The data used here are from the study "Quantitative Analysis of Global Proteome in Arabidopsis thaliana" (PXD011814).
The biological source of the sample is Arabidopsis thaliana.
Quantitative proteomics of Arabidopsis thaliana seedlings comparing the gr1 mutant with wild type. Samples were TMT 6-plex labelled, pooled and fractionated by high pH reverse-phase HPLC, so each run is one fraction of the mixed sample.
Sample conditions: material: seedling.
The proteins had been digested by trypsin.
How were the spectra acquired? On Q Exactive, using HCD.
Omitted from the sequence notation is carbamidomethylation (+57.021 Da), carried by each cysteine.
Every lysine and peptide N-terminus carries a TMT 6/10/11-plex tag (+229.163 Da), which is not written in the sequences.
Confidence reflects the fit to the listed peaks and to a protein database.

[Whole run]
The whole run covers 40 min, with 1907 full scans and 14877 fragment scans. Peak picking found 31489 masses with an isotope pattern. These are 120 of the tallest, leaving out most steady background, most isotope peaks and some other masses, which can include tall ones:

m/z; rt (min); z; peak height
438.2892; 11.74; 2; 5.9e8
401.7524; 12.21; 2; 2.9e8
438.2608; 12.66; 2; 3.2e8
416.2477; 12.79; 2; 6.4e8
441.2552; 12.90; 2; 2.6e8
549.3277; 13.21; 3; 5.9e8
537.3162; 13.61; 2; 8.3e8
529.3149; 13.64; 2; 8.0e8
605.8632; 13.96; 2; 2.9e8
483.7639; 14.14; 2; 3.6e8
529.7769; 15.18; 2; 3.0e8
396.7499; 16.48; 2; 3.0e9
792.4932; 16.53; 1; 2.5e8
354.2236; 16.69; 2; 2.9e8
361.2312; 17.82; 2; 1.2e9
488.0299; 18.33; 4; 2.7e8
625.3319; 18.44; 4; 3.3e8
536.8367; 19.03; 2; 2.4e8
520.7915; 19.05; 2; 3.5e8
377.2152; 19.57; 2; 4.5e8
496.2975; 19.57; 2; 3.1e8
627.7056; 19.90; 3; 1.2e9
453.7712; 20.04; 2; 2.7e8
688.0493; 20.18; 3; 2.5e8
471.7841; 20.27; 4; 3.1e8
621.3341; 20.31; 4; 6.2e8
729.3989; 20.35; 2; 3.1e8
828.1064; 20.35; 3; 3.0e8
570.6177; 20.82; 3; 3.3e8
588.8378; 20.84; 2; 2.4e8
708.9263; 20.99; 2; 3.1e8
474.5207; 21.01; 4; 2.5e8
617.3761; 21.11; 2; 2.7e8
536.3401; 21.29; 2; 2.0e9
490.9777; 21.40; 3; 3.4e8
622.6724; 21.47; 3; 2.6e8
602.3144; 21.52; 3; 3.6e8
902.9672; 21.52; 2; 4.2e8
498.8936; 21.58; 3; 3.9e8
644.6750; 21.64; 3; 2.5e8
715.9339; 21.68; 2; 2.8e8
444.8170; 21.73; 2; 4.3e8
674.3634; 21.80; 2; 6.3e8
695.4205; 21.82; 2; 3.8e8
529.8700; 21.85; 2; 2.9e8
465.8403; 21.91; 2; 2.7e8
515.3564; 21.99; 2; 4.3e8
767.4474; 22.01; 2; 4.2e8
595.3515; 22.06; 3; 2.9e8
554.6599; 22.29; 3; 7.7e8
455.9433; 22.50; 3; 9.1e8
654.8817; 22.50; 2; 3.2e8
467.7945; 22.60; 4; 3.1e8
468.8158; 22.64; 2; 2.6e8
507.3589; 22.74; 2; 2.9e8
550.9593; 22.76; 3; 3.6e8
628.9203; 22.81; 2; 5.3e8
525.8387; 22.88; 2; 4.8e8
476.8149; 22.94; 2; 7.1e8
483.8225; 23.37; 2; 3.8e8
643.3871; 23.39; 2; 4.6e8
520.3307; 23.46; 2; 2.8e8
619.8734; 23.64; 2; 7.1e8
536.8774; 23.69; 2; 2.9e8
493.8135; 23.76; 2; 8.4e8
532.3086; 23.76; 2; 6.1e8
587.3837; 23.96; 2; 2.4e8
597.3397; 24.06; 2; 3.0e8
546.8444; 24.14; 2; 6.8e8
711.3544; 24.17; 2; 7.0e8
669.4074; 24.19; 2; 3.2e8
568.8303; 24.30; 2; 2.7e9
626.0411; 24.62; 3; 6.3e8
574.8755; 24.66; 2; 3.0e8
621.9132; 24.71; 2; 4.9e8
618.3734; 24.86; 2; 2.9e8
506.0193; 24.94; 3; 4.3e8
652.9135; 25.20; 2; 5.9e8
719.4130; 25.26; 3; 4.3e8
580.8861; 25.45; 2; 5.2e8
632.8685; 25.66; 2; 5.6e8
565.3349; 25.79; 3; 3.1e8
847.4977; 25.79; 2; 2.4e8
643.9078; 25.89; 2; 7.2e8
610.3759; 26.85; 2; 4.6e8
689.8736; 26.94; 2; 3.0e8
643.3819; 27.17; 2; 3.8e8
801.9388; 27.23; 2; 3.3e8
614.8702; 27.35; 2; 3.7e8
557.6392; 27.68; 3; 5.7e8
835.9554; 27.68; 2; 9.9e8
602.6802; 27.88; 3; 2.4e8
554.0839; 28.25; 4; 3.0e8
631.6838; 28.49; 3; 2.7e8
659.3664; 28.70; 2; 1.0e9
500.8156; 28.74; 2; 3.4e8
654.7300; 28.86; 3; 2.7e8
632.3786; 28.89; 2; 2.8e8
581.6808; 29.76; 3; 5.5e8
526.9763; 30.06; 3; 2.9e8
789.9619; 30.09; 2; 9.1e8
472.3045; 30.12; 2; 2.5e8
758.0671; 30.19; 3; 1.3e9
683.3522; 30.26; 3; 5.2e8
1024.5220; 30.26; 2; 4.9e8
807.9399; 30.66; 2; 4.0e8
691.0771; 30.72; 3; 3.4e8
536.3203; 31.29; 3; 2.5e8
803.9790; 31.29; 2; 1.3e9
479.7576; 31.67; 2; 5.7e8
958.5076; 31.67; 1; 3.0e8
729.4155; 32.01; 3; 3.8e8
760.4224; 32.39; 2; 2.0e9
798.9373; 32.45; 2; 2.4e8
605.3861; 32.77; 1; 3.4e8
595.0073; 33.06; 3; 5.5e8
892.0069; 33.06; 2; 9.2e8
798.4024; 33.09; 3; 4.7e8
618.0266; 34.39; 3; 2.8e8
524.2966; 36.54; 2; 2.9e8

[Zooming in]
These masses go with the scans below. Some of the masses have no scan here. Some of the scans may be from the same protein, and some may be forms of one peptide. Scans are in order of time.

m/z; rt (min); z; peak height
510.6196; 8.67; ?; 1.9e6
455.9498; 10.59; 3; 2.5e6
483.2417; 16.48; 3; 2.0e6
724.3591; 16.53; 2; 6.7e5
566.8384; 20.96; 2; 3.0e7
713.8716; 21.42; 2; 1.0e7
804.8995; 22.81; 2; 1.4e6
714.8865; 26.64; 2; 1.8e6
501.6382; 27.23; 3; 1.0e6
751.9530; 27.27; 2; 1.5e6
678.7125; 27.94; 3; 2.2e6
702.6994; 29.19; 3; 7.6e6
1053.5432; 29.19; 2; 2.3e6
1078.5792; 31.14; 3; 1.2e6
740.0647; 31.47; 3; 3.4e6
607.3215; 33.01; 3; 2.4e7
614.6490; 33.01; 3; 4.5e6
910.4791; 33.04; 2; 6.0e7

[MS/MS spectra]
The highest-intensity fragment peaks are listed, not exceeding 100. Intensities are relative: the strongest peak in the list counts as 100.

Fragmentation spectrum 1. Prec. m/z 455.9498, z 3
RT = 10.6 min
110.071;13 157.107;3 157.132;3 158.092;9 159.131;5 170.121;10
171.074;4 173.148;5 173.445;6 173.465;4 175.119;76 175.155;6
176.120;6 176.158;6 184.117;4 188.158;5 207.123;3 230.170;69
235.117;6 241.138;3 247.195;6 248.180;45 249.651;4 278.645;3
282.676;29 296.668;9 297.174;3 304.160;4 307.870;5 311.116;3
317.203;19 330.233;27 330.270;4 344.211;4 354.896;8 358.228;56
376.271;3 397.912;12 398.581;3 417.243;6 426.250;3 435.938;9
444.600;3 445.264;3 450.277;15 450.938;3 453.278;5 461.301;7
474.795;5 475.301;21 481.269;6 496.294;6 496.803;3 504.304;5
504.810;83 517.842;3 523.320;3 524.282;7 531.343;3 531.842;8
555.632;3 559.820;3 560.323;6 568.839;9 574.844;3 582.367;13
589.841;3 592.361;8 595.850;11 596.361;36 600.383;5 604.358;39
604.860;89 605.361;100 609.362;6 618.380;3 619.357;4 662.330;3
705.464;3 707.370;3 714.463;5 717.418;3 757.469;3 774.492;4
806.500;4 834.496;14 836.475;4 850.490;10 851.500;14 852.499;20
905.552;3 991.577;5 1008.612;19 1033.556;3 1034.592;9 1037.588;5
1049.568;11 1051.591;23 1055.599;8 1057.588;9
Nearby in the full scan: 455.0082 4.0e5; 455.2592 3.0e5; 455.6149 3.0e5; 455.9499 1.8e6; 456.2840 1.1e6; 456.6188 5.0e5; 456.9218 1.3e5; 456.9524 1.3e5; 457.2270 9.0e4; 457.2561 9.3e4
Rank 1: QPHKLER (0.95)
Source protein: Eukaryotic translation initiation factor isoform 4E (EIF(ISO)4E, O04663)
Fragment ions:
imm H: 110.071
y1-H2O: 157.107
y1-NH3: 158.092
y1: 175.119
y1 isotope: 176.120
whole tag: 230.170
b3^2+: 296.668
y2: 304.160
a1: 330.233
b1: 358.228
y3: 417.243
precursor-NH3^3+: 450.277
b4^2+: 475.301
y6-NH3^2+: 496.294
y6^2+: 504.810
b5-NH3^2+: 523.320
b5^2+: 531.842
b6^2+: 596.361
y4-NH3: 757.469
y4: 774.492
PHKLE internal: 834.496
y6-NH3: 991.577
y6: 1008.612

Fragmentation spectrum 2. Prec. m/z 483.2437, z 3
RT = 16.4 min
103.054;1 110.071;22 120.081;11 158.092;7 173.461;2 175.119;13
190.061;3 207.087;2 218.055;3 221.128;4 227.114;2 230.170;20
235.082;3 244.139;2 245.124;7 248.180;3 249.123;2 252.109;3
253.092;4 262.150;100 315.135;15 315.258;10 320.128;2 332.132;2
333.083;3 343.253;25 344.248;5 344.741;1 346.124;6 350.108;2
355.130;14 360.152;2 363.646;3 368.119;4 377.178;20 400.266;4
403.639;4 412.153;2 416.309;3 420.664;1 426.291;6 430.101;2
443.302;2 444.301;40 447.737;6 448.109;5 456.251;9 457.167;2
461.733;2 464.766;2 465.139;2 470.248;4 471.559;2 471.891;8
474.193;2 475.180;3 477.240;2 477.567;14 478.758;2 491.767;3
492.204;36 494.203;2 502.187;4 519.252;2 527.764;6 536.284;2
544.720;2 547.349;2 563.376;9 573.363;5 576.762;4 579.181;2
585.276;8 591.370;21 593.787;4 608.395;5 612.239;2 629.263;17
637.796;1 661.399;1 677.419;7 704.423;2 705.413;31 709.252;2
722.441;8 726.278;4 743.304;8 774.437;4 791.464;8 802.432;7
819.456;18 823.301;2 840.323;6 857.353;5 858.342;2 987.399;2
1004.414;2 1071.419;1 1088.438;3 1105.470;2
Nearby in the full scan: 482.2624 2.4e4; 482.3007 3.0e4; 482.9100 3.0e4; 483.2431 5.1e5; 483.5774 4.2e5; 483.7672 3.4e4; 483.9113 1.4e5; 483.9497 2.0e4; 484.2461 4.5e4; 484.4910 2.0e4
Rank 1: ITFNNHDDSR (0.99)
Source protein: Eukaryotic translation initiation factor isoform 4E (EIF(ISO)4E, O04663)
Fragment ions:
imm H: 110.071
imm F: 120.081
y1-NH3: 158.092
y1: 175.119
TF-CO internal: 221.128
whole tag: 230.170
y2-H2O: 244.139
y2-NH3: 245.124
TF internal: 249.123
NH internal: 252.109
HD internal: 253.092
y2: 262.150
y5^2+: 315.135
a1: 315.258
b1: 343.253
y3-NH3: 360.152
y6-NH3^2+: 363.646
HDD internal: 368.119
y3: 377.178
a2: 416.309
y7-NH3^2+: 420.664
b2-H2O: 426.291
b2: 444.301
b6-NH3^2+: 470.248
y4-H2O: 474.193
y4-NH3: 475.180
precursor-H2O^3+: 477.240
precursor-NH3^3+: 477.567
b6^2+: 478.758
y4: 492.204
y8-NH3^2+: 494.203
b7-NH3^2+: 527.764
y9-NH3^2+: 544.720
a3: 563.376
b3-H2O: 573.363
b8-NH3^2+: 585.276
b3: 591.370
b8^2+: 593.787
y5-NH3: 612.239
y5: 629.263
a4: 677.419
b4: 705.413
y6-NH3: 726.278
y6: 743.304
a5: 791.464
b5-NH3: 802.432
b5: 819.456
y7-NH3: 840.323
y7: 857.353
y8-NH3: 987.399
y8: 1004.414
y9-NH3: 1088.438
y9: 1105.470

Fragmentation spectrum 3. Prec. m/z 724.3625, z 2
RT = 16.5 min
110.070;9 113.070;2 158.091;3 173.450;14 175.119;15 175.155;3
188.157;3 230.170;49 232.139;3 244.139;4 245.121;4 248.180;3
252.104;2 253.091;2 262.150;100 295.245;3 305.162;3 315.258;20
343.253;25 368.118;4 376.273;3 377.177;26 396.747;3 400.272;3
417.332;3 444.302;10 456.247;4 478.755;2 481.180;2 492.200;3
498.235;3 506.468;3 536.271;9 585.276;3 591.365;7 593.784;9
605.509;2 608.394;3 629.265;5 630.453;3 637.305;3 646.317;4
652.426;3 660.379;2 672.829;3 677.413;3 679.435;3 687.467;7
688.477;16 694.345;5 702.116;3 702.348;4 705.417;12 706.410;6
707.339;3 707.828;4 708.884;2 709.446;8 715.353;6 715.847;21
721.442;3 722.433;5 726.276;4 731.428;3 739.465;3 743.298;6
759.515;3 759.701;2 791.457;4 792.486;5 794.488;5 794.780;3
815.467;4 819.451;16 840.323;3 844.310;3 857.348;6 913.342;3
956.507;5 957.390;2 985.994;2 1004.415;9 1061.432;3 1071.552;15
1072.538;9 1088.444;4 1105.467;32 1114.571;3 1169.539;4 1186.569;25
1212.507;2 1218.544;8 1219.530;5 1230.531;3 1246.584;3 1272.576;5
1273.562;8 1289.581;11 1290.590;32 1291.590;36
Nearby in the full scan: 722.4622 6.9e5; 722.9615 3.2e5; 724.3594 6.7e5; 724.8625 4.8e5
The same neutral mass as scan 2, in a different charge state and at about the same time. The peaks in common include scan 2's y2, y3, y4, y5, y6, y7, y8 and y9.
Rank 1: ITFNNHDDSR (0.99)
Source protein: Eukaryotic translation initiation factor isoform 4E (EIF(ISO)4E, O04663)
Fragment ions:
imm H: 110.070
y1-NH3: 158.091
y1: 175.119
whole tag: 230.170
y2-H2O: 244.139
y2-NH3: 245.121
HD internal: 253.091
y2: 262.150
a1: 315.258
b1: 343.253
HDD internal: 368.118
y3: 377.177
b2: 444.302
b6^2+: 478.755
NNHD internal: 481.180
y4: 492.200
b7^2+: 536.271
b8-NH3^2+: 585.276
b3: 591.365
b8^2+: 593.784
y5: 629.265
b9^2+: 637.305
a4: 677.413
b4: 705.417
precursor-H2O^2+: 715.353
precursor-NH3^2+: 715.847
y6-NH3: 726.276
y6: 743.298
a5: 791.457
b5: 819.451
y7-NH3: 840.323
y7: 857.348
b6: 956.507
y8: 1004.415
b7: 1071.552
y9-NH3: 1088.444
y9: 1105.467
b8-NH3: 1169.539
b8: 1186.569

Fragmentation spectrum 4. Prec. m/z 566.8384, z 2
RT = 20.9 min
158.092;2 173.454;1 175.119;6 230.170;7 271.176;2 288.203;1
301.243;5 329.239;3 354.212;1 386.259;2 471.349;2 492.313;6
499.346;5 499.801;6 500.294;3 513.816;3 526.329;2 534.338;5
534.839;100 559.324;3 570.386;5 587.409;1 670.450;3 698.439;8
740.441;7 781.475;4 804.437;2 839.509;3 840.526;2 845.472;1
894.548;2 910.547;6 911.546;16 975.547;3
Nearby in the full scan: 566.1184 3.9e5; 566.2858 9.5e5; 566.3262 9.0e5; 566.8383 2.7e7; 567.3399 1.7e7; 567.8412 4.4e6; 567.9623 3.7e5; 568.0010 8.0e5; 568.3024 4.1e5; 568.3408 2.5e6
Rank 1: VGLAQM[Oxidation]LR (0.99)
Source protein: Pyridoxal 5'-phosphate synthase subunit PDX1.1 (PDX11, O80448) (or a close relative)
Fragment ions:
y1-NH3: 158.092
y1: 175.119
whole tag: 230.170
y2-NH3: 271.176
y2: 288.203
a1: 301.243
b1: 329.239
b2: 386.259
a3: 471.349
b3: 499.346
precursor-CH4SO^2+: 534.839
b4: 570.386
b5: 698.439
y7-CH4SO: 740.441
b6-CH4SO: 781.475
y7: 804.437
b6: 845.472

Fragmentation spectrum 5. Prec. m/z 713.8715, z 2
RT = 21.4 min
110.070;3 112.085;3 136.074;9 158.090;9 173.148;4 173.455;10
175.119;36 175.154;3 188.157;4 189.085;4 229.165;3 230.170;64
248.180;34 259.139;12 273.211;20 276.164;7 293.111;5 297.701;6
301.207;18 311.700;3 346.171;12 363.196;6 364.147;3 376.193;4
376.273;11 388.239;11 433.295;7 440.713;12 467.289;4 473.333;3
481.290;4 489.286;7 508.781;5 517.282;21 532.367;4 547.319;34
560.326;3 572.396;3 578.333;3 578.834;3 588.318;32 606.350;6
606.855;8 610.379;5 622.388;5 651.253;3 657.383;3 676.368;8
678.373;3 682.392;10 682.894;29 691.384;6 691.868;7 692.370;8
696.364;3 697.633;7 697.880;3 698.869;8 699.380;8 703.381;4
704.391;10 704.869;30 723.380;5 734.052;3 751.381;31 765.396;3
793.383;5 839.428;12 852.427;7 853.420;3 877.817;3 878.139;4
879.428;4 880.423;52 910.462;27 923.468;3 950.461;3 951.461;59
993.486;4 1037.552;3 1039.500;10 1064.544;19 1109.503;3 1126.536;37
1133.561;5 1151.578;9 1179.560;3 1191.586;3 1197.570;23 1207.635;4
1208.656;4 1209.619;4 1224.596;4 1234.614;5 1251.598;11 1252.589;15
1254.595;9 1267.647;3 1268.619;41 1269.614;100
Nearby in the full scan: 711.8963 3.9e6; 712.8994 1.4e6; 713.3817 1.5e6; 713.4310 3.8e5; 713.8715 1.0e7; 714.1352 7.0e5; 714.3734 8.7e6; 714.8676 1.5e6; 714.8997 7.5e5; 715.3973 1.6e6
Rank 1: ASEAYEALSTR (0.99)
Source protein: Mitochondrial outer membrane import complex protein METAXIN (MTX1, O64471)
Fragment ions:
imm R-NH3: 112.085
imm Y: 136.074
y1-NH3: 158.090
y1: 175.119
ST internal: 189.085
whole tag: 230.170
y2-NH3: 259.139
a1: 273.211
y2: 276.164
YE internal: 293.111
b1: 301.207
y3-NH3: 346.171
y3: 363.196
EAY internal: 364.147
b2: 388.239
a3: 489.286
b3: 517.282
y5: 547.319
a4: 560.326
b4: 588.318
y6: 676.368
precursor-H2O^2+: 704.869
b5: 751.381
y7: 839.428
a6: 852.427
b6: 880.423
y8: 910.462
a7: 923.468
b7: 951.461
y9: 1039.500
b8: 1064.544
y10-NH3: 1109.503
y10: 1126.536
b9-H2O: 1133.561
b9: 1151.578
b10-H2O: 1234.614

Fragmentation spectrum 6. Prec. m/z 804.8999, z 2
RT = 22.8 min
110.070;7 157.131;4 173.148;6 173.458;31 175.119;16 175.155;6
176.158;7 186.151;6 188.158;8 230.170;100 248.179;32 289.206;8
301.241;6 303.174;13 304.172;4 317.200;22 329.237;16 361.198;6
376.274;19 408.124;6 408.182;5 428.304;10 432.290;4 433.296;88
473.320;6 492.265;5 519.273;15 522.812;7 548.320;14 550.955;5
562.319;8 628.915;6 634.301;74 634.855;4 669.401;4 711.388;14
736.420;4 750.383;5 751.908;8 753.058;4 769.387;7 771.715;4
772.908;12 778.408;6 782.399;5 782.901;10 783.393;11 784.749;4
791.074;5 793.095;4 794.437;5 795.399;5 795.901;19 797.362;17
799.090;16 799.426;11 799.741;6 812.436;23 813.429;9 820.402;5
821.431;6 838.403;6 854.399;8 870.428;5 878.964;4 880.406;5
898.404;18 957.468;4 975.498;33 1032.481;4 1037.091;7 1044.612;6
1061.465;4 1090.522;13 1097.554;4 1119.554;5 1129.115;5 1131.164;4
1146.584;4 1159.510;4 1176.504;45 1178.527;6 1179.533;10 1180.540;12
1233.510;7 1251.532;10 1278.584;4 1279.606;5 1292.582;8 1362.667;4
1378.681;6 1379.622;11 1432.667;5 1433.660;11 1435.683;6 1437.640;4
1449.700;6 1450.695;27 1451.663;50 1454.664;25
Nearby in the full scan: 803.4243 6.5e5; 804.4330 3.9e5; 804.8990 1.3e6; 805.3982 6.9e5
Rank 1: SYSSPM[Oxidation]YDGK (0.40)
Source protein: Pyridoxal phosphate (PLP)-dependent transferases superfamily protein (At2g23520, F4IMJ8), if the peptide is right
Fragment ions:
whole tag: 230.170
a1: 289.206
b1: 317.200
y1: 376.274
y2: 433.296
y3: 548.320
y4: 711.388
precursor-H2O^2+: 795.901
b6-H2O: 880.406
b6: 898.404
b7: 1061.465
b8: 1176.504
b9: 1233.510
y9: 1292.582

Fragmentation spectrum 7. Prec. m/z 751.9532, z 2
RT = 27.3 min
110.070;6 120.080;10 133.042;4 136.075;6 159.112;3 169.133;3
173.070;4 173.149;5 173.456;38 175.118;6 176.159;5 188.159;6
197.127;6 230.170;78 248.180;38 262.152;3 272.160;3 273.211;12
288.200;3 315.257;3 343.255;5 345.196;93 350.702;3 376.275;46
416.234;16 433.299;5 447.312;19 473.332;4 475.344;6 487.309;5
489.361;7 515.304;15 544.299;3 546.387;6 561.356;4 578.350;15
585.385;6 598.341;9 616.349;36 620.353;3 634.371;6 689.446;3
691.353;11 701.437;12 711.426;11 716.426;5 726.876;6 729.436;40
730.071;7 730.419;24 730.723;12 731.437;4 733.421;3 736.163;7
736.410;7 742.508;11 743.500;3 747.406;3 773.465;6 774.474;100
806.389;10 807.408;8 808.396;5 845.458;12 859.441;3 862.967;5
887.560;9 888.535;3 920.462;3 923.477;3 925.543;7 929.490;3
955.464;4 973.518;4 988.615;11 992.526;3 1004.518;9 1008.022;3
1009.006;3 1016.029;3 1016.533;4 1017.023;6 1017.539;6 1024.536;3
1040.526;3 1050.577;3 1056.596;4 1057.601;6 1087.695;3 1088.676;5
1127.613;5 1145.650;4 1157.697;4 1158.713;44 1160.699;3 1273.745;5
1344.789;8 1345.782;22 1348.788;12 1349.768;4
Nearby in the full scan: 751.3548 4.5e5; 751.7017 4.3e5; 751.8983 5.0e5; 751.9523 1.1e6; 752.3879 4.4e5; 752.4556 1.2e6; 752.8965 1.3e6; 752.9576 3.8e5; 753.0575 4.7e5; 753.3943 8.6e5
Rank 1: N[Deamidated]AVTIPVMAK (0.99)
Source protein: Pyridoxal 5'-phosphate synthase subunit PDX1.1 (PDX11, O80448)
Fragment ions:
PV-CO internal: 169.133
PV internal: 197.127
whole tag: 230.170
AVT internal: 272.160
b1: 345.196
y1: 376.275
b2: 416.234
y2: 447.312
a3: 487.309
b3: 515.304
y3: 578.350
b4-H2O: 598.341
b4: 616.349
a5: 701.437
b5-H2O: 711.426
b5: 729.436
y5: 774.474
y6: 887.560
b7: 925.543
y7: 988.615
b8: 1056.596
y9: 1158.713

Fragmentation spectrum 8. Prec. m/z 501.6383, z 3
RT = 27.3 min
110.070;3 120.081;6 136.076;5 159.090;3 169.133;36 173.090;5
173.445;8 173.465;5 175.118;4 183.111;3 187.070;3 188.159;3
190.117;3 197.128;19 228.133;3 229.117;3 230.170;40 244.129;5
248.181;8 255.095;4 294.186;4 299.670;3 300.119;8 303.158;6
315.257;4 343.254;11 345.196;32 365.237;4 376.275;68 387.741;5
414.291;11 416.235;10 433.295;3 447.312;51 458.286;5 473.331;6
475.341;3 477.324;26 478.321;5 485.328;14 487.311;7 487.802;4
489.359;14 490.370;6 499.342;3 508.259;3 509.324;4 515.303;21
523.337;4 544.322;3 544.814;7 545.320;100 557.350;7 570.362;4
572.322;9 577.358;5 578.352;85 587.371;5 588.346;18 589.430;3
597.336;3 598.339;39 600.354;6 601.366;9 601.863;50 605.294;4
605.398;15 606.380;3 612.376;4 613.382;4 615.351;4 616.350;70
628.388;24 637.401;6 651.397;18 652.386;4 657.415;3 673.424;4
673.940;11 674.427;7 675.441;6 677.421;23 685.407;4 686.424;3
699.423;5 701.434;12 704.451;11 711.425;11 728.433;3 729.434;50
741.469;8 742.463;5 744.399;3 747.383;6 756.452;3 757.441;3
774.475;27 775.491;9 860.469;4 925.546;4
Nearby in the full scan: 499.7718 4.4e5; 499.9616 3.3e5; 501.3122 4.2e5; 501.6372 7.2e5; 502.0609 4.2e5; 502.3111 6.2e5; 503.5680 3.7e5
The same neutral mass as scan 7, at another charge and at about the same time. The peaks in common include that scan's b2, b3, b4, b5, y1, y2, y3 and y5.
Rank 1: N[Deamidated]AVTIPVMAK (0.99)
Source protein: Pyridoxal 5'-phosphate synthase subunit PDX1.1 (PDX11, O80448)
Fragment ions:
PV-CO internal: 169.133
PV internal: 197.128
whole tag: 230.170
b1: 345.196
y1: 376.275
y5^2+: 387.741
b2: 416.235
y2: 447.312
a3: 487.311
b3: 515.303
y3: 578.352
b4-H2O: 598.339
b4: 616.350
y4: 677.421
a5: 701.434
b5-H2O: 711.425
b5: 729.434
y5-NH3: 757.441
y5: 774.475

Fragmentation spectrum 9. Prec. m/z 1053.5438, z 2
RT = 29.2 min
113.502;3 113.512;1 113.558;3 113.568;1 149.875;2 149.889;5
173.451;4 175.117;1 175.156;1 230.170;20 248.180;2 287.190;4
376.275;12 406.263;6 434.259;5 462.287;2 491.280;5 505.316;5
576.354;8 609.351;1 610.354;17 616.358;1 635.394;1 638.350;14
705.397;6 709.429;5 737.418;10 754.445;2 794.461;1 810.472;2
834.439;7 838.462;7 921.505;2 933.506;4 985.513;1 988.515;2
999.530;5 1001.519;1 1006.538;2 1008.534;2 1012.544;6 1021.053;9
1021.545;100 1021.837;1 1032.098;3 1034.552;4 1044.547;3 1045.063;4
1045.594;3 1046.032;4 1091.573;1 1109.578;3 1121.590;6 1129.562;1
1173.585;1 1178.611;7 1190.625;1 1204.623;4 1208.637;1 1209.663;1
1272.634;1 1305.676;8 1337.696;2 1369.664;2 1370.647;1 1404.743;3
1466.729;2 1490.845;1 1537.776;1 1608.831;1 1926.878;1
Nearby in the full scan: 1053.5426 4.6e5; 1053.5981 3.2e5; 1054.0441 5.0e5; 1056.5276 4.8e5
Rank 1: GFGFVTM[Oxidation]STVEEAEK (0.99)
Source protein: RNA-binding protein CP31B, chloroplastic (CP31B, Q9FGS0)
Fragment ions:
whole tag: 230.170
b1: 287.190
y1: 376.275
a2: 406.263
b2: 434.259
b3: 491.280
y2: 505.316
y3: 576.354
a4: 610.354
b4: 638.350
y4: 705.397
b5: 737.418
a6: 810.472
y5: 834.439
b6: 838.462
b7-CH4SO: 921.505
y6: 933.506
b8-CH4SO: 1008.534
precursor-CH4SO^2+: 1021.545
y7: 1034.552
precursor-H2O^2+: 1044.547
b9-CH4SO: 1109.578
y8: 1121.590
b9: 1173.585
y9-CH4SO: 1204.623
b10: 1272.634
y10-CH4SO: 1305.676
b11-CH4SO: 1337.696
y10: 1369.664
y11-CH4SO: 1404.743
b12-CH4SO: 1466.729
b13-CH4SO: 1537.776
y13-CH4SO: 1608.831

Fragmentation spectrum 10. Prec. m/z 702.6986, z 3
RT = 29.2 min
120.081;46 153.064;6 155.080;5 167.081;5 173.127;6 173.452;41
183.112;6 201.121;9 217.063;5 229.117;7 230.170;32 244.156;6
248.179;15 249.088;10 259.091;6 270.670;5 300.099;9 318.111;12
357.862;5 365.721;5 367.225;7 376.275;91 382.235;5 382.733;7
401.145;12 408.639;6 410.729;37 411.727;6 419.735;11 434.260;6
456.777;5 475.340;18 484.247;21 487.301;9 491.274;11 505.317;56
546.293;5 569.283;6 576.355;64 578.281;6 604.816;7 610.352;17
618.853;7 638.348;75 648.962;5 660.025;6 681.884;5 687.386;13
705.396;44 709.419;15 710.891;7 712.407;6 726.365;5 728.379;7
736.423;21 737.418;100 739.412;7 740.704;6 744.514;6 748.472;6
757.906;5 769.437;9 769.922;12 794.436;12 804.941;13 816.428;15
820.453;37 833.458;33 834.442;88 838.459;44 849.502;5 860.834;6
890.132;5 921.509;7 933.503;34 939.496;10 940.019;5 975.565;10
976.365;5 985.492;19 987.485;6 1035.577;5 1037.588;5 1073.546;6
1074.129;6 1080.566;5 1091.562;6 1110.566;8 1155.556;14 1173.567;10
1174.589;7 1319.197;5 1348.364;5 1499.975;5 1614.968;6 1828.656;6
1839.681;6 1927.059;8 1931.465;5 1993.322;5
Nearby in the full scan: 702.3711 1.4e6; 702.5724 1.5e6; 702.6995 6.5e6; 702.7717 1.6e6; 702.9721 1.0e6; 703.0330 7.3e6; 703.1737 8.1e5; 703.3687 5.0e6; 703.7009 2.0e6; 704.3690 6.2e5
The same neutral mass as scan 9, at another charge and at about the same time. The peaks in common include scan 9's b6, b9, y1, y2, y3, y4, y5 and y6.
Rank 1: GFGFVTM[Oxidation]STVEEAEK (0.99)
Source protein: RNA-binding protein CP31B, chloroplastic (CP31B, Q9FGS0)
Fragment ions:
imm F: 120.081
VT-CO internal: 173.127
VT-H2O internal: 183.112
VT internal: 201.121
VE internal: 229.117
whole tag: 230.170
y2-H2O^2+: 244.156
TM[Oxidation] internal: 249.088
EE internal: 259.091
y1: 376.275
b2: 434.260
y2-H2O: 487.301
b3: 491.274
y2: 505.317
y3: 576.355
a4: 610.352
b4: 638.348
y4-H2O: 687.386
y4: 705.396
a5: 709.419
y11-NH3^2+: 726.365
b5: 737.418
y5-H2O: 816.428
b6-H2O: 820.453
y5: 834.442
b6: 838.459
y6: 933.503
b7: 985.492
b9-H2O: 1155.556
b9: 1173.567

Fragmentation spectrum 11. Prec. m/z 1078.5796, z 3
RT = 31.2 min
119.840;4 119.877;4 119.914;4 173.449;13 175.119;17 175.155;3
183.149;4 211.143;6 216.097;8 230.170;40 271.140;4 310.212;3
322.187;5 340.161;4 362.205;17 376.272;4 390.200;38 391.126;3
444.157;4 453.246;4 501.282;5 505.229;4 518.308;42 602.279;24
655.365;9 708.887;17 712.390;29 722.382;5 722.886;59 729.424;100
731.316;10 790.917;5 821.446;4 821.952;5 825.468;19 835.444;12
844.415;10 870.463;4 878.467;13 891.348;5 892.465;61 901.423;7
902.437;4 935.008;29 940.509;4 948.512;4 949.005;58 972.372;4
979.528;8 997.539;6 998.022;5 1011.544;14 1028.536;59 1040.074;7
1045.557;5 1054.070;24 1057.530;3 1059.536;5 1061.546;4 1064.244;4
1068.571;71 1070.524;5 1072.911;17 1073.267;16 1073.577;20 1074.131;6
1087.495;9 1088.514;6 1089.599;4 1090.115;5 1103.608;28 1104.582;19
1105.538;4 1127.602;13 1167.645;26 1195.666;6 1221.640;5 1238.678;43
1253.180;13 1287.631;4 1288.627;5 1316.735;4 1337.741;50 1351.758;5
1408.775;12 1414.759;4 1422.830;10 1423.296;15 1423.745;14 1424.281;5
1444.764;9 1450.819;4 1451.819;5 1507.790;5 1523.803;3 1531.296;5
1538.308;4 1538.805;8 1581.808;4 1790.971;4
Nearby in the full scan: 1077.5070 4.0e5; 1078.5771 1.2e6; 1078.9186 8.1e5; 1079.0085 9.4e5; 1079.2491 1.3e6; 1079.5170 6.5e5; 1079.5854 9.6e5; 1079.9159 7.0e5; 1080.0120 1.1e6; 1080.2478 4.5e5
Rank 1: CPDELGWKPQNLPIVPSDGPISTVR (0.99)
Source protein: Pyrrolidone-carboxylate peptidase (AN1_LOCUS4820, A0A654EUU9)
Fragment ions:
y1: 175.119
LP-CO internal: 183.149
LP internal: 211.143
whole tag: 230.170
PIV internal: 310.212
PQN internal: 340.161
a1: 362.205
b1: 390.200
PQNL internal: 453.246
b3: 602.279
y7-NH3: 712.390
b8^2+: 722.886
y7: 729.424
b4: 731.316
b10^2+: 835.444
b5: 844.415
b11^2+: 892.465
b6: 901.423
b12^2+: 949.005
b13^2+: 997.539
y10: 1028.536
b14-NH3^2+: 1045.557
b14^2+: 1054.070
precursor-NH3^3+: 1072.911
y18^2+: 1074.131
b7: 1087.495
b15^2+: 1103.608
y11: 1127.602
b17^2+: 1195.666
b18^2+: 1253.180
y22^2+: 1316.735
y13: 1337.741
b8: 1444.764
y14: 1450.819
y14 isotope: 1451.819
b9-H2O: 1523.803

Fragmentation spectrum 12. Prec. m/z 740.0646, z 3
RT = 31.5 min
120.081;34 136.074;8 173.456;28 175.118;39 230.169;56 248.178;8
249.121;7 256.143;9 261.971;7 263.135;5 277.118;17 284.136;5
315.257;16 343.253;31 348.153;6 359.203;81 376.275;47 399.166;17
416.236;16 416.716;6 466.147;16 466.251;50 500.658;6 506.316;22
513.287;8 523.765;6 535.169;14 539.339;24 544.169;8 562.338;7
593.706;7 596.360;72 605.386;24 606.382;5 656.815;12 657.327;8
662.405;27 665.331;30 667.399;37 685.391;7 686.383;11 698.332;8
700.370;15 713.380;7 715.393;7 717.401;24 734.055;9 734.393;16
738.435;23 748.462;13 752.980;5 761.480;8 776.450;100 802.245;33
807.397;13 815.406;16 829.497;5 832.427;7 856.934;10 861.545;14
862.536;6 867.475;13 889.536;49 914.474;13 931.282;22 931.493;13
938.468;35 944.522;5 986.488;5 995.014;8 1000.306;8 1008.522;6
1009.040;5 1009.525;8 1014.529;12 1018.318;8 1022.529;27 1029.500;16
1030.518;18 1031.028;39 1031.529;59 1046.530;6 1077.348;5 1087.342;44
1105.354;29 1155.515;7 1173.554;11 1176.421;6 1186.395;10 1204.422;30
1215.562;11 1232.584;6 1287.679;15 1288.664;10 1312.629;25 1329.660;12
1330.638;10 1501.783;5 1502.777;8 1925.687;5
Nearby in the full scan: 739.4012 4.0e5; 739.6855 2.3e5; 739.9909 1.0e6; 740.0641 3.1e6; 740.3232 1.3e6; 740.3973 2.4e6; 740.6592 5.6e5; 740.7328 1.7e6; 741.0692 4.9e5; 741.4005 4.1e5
Rank 1: IYVGNLPWDVDSGRLER (0.99)
Source protein: RNA-binding protein CP31B, chloroplastic (CP31B, Q9FGS0)
Fragment ions:
imm Y: 136.074
y1: 175.118
whole tag: 230.169
PW-CO internal: 256.143
PW internal: 284.136
a1: 315.257
b1: 343.253
y6^2+: 359.203
PWD internal: 399.166
y7^2+: 416.716
y8^2+: 466.251
b2: 506.316
y9^2+: 523.765
b3: 605.386
y11-NH3^2+: 656.815
b4: 662.405
y11^2+: 665.331
y6-NH3: 700.370
y6: 717.401
precursor-H2O^3+: 734.055
precursor-NH3^3+: 734.393
b5: 776.450
y14^2+: 807.397
y7-NH3: 815.406
y7: 832.427
y15^2+: 856.934
b6: 889.536
y8-NH3: 914.474
y8: 931.493
y16^2+: 938.468
b16^2+: 1022.529
y9-NH3: 1029.500
y9: 1046.530
y10-NH3: 1215.562
y10: 1232.584
b9: 1287.679
y11-NH3: 1312.629
y11: 1329.660
b11: 1501.783
b11 isotope: 1502.777

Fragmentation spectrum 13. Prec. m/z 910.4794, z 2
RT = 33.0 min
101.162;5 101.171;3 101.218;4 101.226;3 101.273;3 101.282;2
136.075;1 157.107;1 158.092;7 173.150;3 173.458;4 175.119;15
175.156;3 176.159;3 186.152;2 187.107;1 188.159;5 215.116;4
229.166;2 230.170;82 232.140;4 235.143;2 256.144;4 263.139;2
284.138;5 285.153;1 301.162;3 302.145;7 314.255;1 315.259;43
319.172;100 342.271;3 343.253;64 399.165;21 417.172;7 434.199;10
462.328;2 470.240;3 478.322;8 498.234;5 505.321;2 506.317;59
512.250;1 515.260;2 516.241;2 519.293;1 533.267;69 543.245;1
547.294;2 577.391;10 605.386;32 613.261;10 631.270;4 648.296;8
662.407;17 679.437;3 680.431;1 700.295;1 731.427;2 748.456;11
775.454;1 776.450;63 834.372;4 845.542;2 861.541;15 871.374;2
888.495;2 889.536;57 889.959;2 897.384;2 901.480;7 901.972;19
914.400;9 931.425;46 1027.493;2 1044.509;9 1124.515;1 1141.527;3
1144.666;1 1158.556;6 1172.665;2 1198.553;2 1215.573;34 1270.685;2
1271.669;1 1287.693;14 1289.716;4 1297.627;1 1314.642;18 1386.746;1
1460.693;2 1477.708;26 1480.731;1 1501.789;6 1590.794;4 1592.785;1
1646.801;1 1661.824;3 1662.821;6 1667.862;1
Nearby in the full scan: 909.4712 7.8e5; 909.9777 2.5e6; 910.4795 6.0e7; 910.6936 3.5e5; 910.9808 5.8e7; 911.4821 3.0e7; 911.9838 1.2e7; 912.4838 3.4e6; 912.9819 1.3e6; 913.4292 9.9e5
Compared with scan 12, this peptide measures about 398.23 Da lighter. Recurring here: that scan's b2, b3, b4, b5, b6, b9, b11 and y1. Shifted by that mass: scan 12's y6 to 319.172 (y3 here), y7 to 434.199 (y4 here), y8 to 533.267 (y5 here), y9 to 648.296 (y6 here), y10 to 834.372 (y7 here).
Rank 1: IYVGNLPWDVDSGR (0.99)
Source protein: RNA-binding protein CP31B, chloroplastic (CP31B, Q9FGS0)
Fragment ions:
imm Y: 136.075
y1-H2O: 157.107
y1-NH3: 158.092
y1: 175.119
y2-NH3: 215.116
whole tag: 230.170
y2: 232.140
YV-CO internal: 235.143
PW-CO internal: 256.144
YV internal: 263.139
PW internal: 284.138
GNL internal: 285.153
y3-H2O: 301.162
y3-NH3: 302.145
a1: 315.259
y3: 319.172
b1: 343.253
PWD internal: 399.165
y4-NH3: 417.172
y4: 434.199
a2: 478.322
PWDV internal: 498.234
b2: 506.317
LPWD internal: 512.250
y5-H2O: 515.260
y5-NH3: 516.241
y5: 533.267
a3: 577.391
b3: 605.386
PWDVD internal: 613.261
y6-NH3: 631.270
y6: 648.296
b4: 662.407
PWDVDS internal: 700.295
a5: 748.456
b5: 776.450
y7: 834.372
a6: 861.541
b6: 889.536
precursor-H2O^2+: 901.480
precursor-NH3^2+: 901.972
y8-NH3: 914.400
y8: 931.425
y9: 1044.509
y10-NH3: 1141.527
a8: 1144.666
y10: 1158.556
b8: 1172.665
y11-NH3: 1198.553
y11: 1215.573
b9: 1287.693
y12-NH3: 1297.627
y12: 1314.642
y13: 1477.708
b11: 1501.789

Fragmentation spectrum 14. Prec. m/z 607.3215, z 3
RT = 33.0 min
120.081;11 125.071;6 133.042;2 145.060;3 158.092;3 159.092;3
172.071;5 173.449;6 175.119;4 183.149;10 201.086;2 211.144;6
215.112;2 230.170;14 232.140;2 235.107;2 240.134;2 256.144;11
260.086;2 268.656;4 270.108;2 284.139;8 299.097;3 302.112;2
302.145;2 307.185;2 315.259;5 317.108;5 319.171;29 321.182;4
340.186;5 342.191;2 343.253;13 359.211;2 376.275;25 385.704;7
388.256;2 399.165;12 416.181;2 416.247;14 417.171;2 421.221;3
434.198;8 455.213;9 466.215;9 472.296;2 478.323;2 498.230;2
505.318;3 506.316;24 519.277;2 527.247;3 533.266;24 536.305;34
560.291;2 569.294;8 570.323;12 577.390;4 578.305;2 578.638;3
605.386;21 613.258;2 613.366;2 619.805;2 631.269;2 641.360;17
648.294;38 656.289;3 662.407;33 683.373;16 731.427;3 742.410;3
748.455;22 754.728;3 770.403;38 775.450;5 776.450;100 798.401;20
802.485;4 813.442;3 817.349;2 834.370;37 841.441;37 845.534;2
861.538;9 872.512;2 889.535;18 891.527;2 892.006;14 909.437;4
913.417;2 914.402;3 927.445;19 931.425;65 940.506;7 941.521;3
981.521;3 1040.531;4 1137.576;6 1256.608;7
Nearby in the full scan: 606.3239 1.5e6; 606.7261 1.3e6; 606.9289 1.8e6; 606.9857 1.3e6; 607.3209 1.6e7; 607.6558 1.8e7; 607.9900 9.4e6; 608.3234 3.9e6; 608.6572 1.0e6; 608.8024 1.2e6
The same neutral mass as scan 13, in a different charge state and at about the same time. Shared peaks include scan 13's y1, y2, y3, y4, y5, y6, y7 and y8.
Rank 1: IYVGNLPWDVDSGR (0.99)
Source protein: RNA-binding protein CP31B, chloroplastic (CP31B, Q9FGS0)
Fragment ions:
SG internal: 145.060
y1-NH3: 158.092
imm W: 159.092
GN internal: 172.071
y1: 175.119
LP-CO internal: 183.149
LP internal: 211.144
y2-NH3: 215.112
whole tag: 230.170
y2: 232.140
PW-CO internal: 256.144
DSG internal: 260.086
PW internal: 284.139
WD internal: 302.112
y3-NH3: 302.145
a1: 315.259
y3: 319.171
b1: 343.253
PWD internal: 399.165
y4-NH3: 417.171
y4: 434.198
y8^2+: 466.215
a2: 478.323
PWDV internal: 498.230
b2: 506.316
y5: 533.266
a3: 577.390
b3: 605.386
PWDVD internal: 613.258
y6-NH3: 631.269
y6: 648.294
b4: 662.407
a5: 748.455
b5: 776.450
y7-NH3: 817.349
y7: 834.370
a6: 861.538
b6-NH3: 872.512
b6: 889.535
y8-H2O: 913.417
y8-NH3: 914.402
y8: 931.425

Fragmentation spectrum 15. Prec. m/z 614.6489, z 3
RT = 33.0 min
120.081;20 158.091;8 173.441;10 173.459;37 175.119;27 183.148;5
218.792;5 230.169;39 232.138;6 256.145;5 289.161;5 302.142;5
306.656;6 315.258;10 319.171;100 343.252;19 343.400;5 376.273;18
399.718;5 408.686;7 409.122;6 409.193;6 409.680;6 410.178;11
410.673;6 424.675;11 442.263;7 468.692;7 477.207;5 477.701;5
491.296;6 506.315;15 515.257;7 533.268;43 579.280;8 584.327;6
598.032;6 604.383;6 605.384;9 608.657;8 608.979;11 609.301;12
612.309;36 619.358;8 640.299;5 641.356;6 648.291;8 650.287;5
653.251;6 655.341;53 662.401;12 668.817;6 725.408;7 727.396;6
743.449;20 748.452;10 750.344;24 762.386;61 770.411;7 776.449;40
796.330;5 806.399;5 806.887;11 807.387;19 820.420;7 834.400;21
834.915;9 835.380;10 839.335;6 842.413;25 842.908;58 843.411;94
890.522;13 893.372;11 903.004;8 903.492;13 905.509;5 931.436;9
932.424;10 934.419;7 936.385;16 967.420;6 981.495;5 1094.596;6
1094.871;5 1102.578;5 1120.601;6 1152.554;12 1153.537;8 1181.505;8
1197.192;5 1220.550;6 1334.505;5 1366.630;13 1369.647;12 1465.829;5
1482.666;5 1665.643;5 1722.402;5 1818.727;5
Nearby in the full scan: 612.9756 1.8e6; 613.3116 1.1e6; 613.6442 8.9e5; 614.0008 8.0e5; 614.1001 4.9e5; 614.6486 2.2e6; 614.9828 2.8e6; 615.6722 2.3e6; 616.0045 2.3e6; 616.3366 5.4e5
Compared with scan 13, the neutral mass is about 21.98 Da heavier. Recurring here: scan 13's b2, b3, b4, b5, y1, y2, y3 and y5.
Rank 1: IYVGNLPWDVDSGR with a sodium ion in place of a proton (+21.982 Da) (unlocalised) (0.90)
Source protein: RNA-binding protein CP31B, chloroplastic (CP31B, Q9FGS0)
Fragment ions:
y1-NH3: 158.091
y1: 175.119
whole tag: 230.169
y2: 232.138
y3-NH3: 302.142
a1: 315.258
y3: 319.171
b1: 343.252
y8-NH3^2+: 468.692
y8^2+: 477.207
b2: 506.315
y5-H2O: 515.257
y5: 533.268
b3: 605.384
precursor-NH3^3+: 608.979
y6-NH3: 653.251
b4: 662.401
y12^2+: 668.817
a5: 748.452
y13^2+: 750.344
b5: 776.449
y7-NH3: 839.335
y8-NH3: 936.385
y13-NH3: 1482.666

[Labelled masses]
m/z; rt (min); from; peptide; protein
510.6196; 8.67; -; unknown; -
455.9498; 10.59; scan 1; QPHKLER; EIF(ISO)4E
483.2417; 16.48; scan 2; ITFNNHDDSR; EIF(ISO)4E
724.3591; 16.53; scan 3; ITFNNHDDSR; EIF(ISO)4E
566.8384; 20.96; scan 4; VGLAQM[Oxidation]LR; PDX11 (or a close relative)
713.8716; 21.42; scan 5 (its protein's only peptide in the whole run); ASEAYEALSTR; MTX1 (rests on one peptide)
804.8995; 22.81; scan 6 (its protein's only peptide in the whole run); SYSSPM[Oxidation]YDGK (only a guess); Pyridoxal phosphate (PLP)-dependent transferases superfamily protein (F4IMJ8), if the peptide is right (rests on one peptide)
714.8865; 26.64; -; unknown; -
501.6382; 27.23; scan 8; N[Deamidated]AVTIPVMAK; PDX11
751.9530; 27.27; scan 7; N[Deamidated]AVTIPVMAK; PDX11
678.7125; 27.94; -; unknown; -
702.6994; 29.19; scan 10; GFGFVTM[Oxidation]STVEEAEK; CP31B
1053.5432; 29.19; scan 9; GFGFVTM[Oxidation]STVEEAEK; CP31B
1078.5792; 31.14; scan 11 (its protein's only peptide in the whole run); CPDELGWKPQNLPIVPSDGPISTVR; Pyrrolidone-carboxylate peptidase (A0A654EUU9) (rests on one peptide)
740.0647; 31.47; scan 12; IYVGNLPWDVDSGRLER; CP31B
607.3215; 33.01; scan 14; IYVGNLPWDVDSGR; CP31B
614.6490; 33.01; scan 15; IYVGNLPWDVDSGR with a sodium ion in place of a proton (+21.982 Da); the site is not settled; CP31B
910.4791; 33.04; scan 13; IYVGNLPWDVDSGR; CP31B

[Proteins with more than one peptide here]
- Scans 1, 2 and 3: 2 peptides of Eukaryotic translation initiation factor isoform 4E (EIF(ISO)4E, O04663). These scans cover residues 24-30 and 183-192 of its 198 residues.
- Scans 4, 7 and 8: 2 peptides of Pyridoxal 5'-phosphate synthase subunit PDX1.1 (PDX11, O80448). These scans cover residues 28-35 and 89-98 of its 309 residues. 1 of the peptides could also come from a close relative.
- Scans 9, 10, 12, 13, 14 and 15: 3 peptides of RNA-binding protein CP31B, chloroplastic (CP31B, Q9FGS0). These scans cover residues 155-169 and 209-225 of its 289 residues.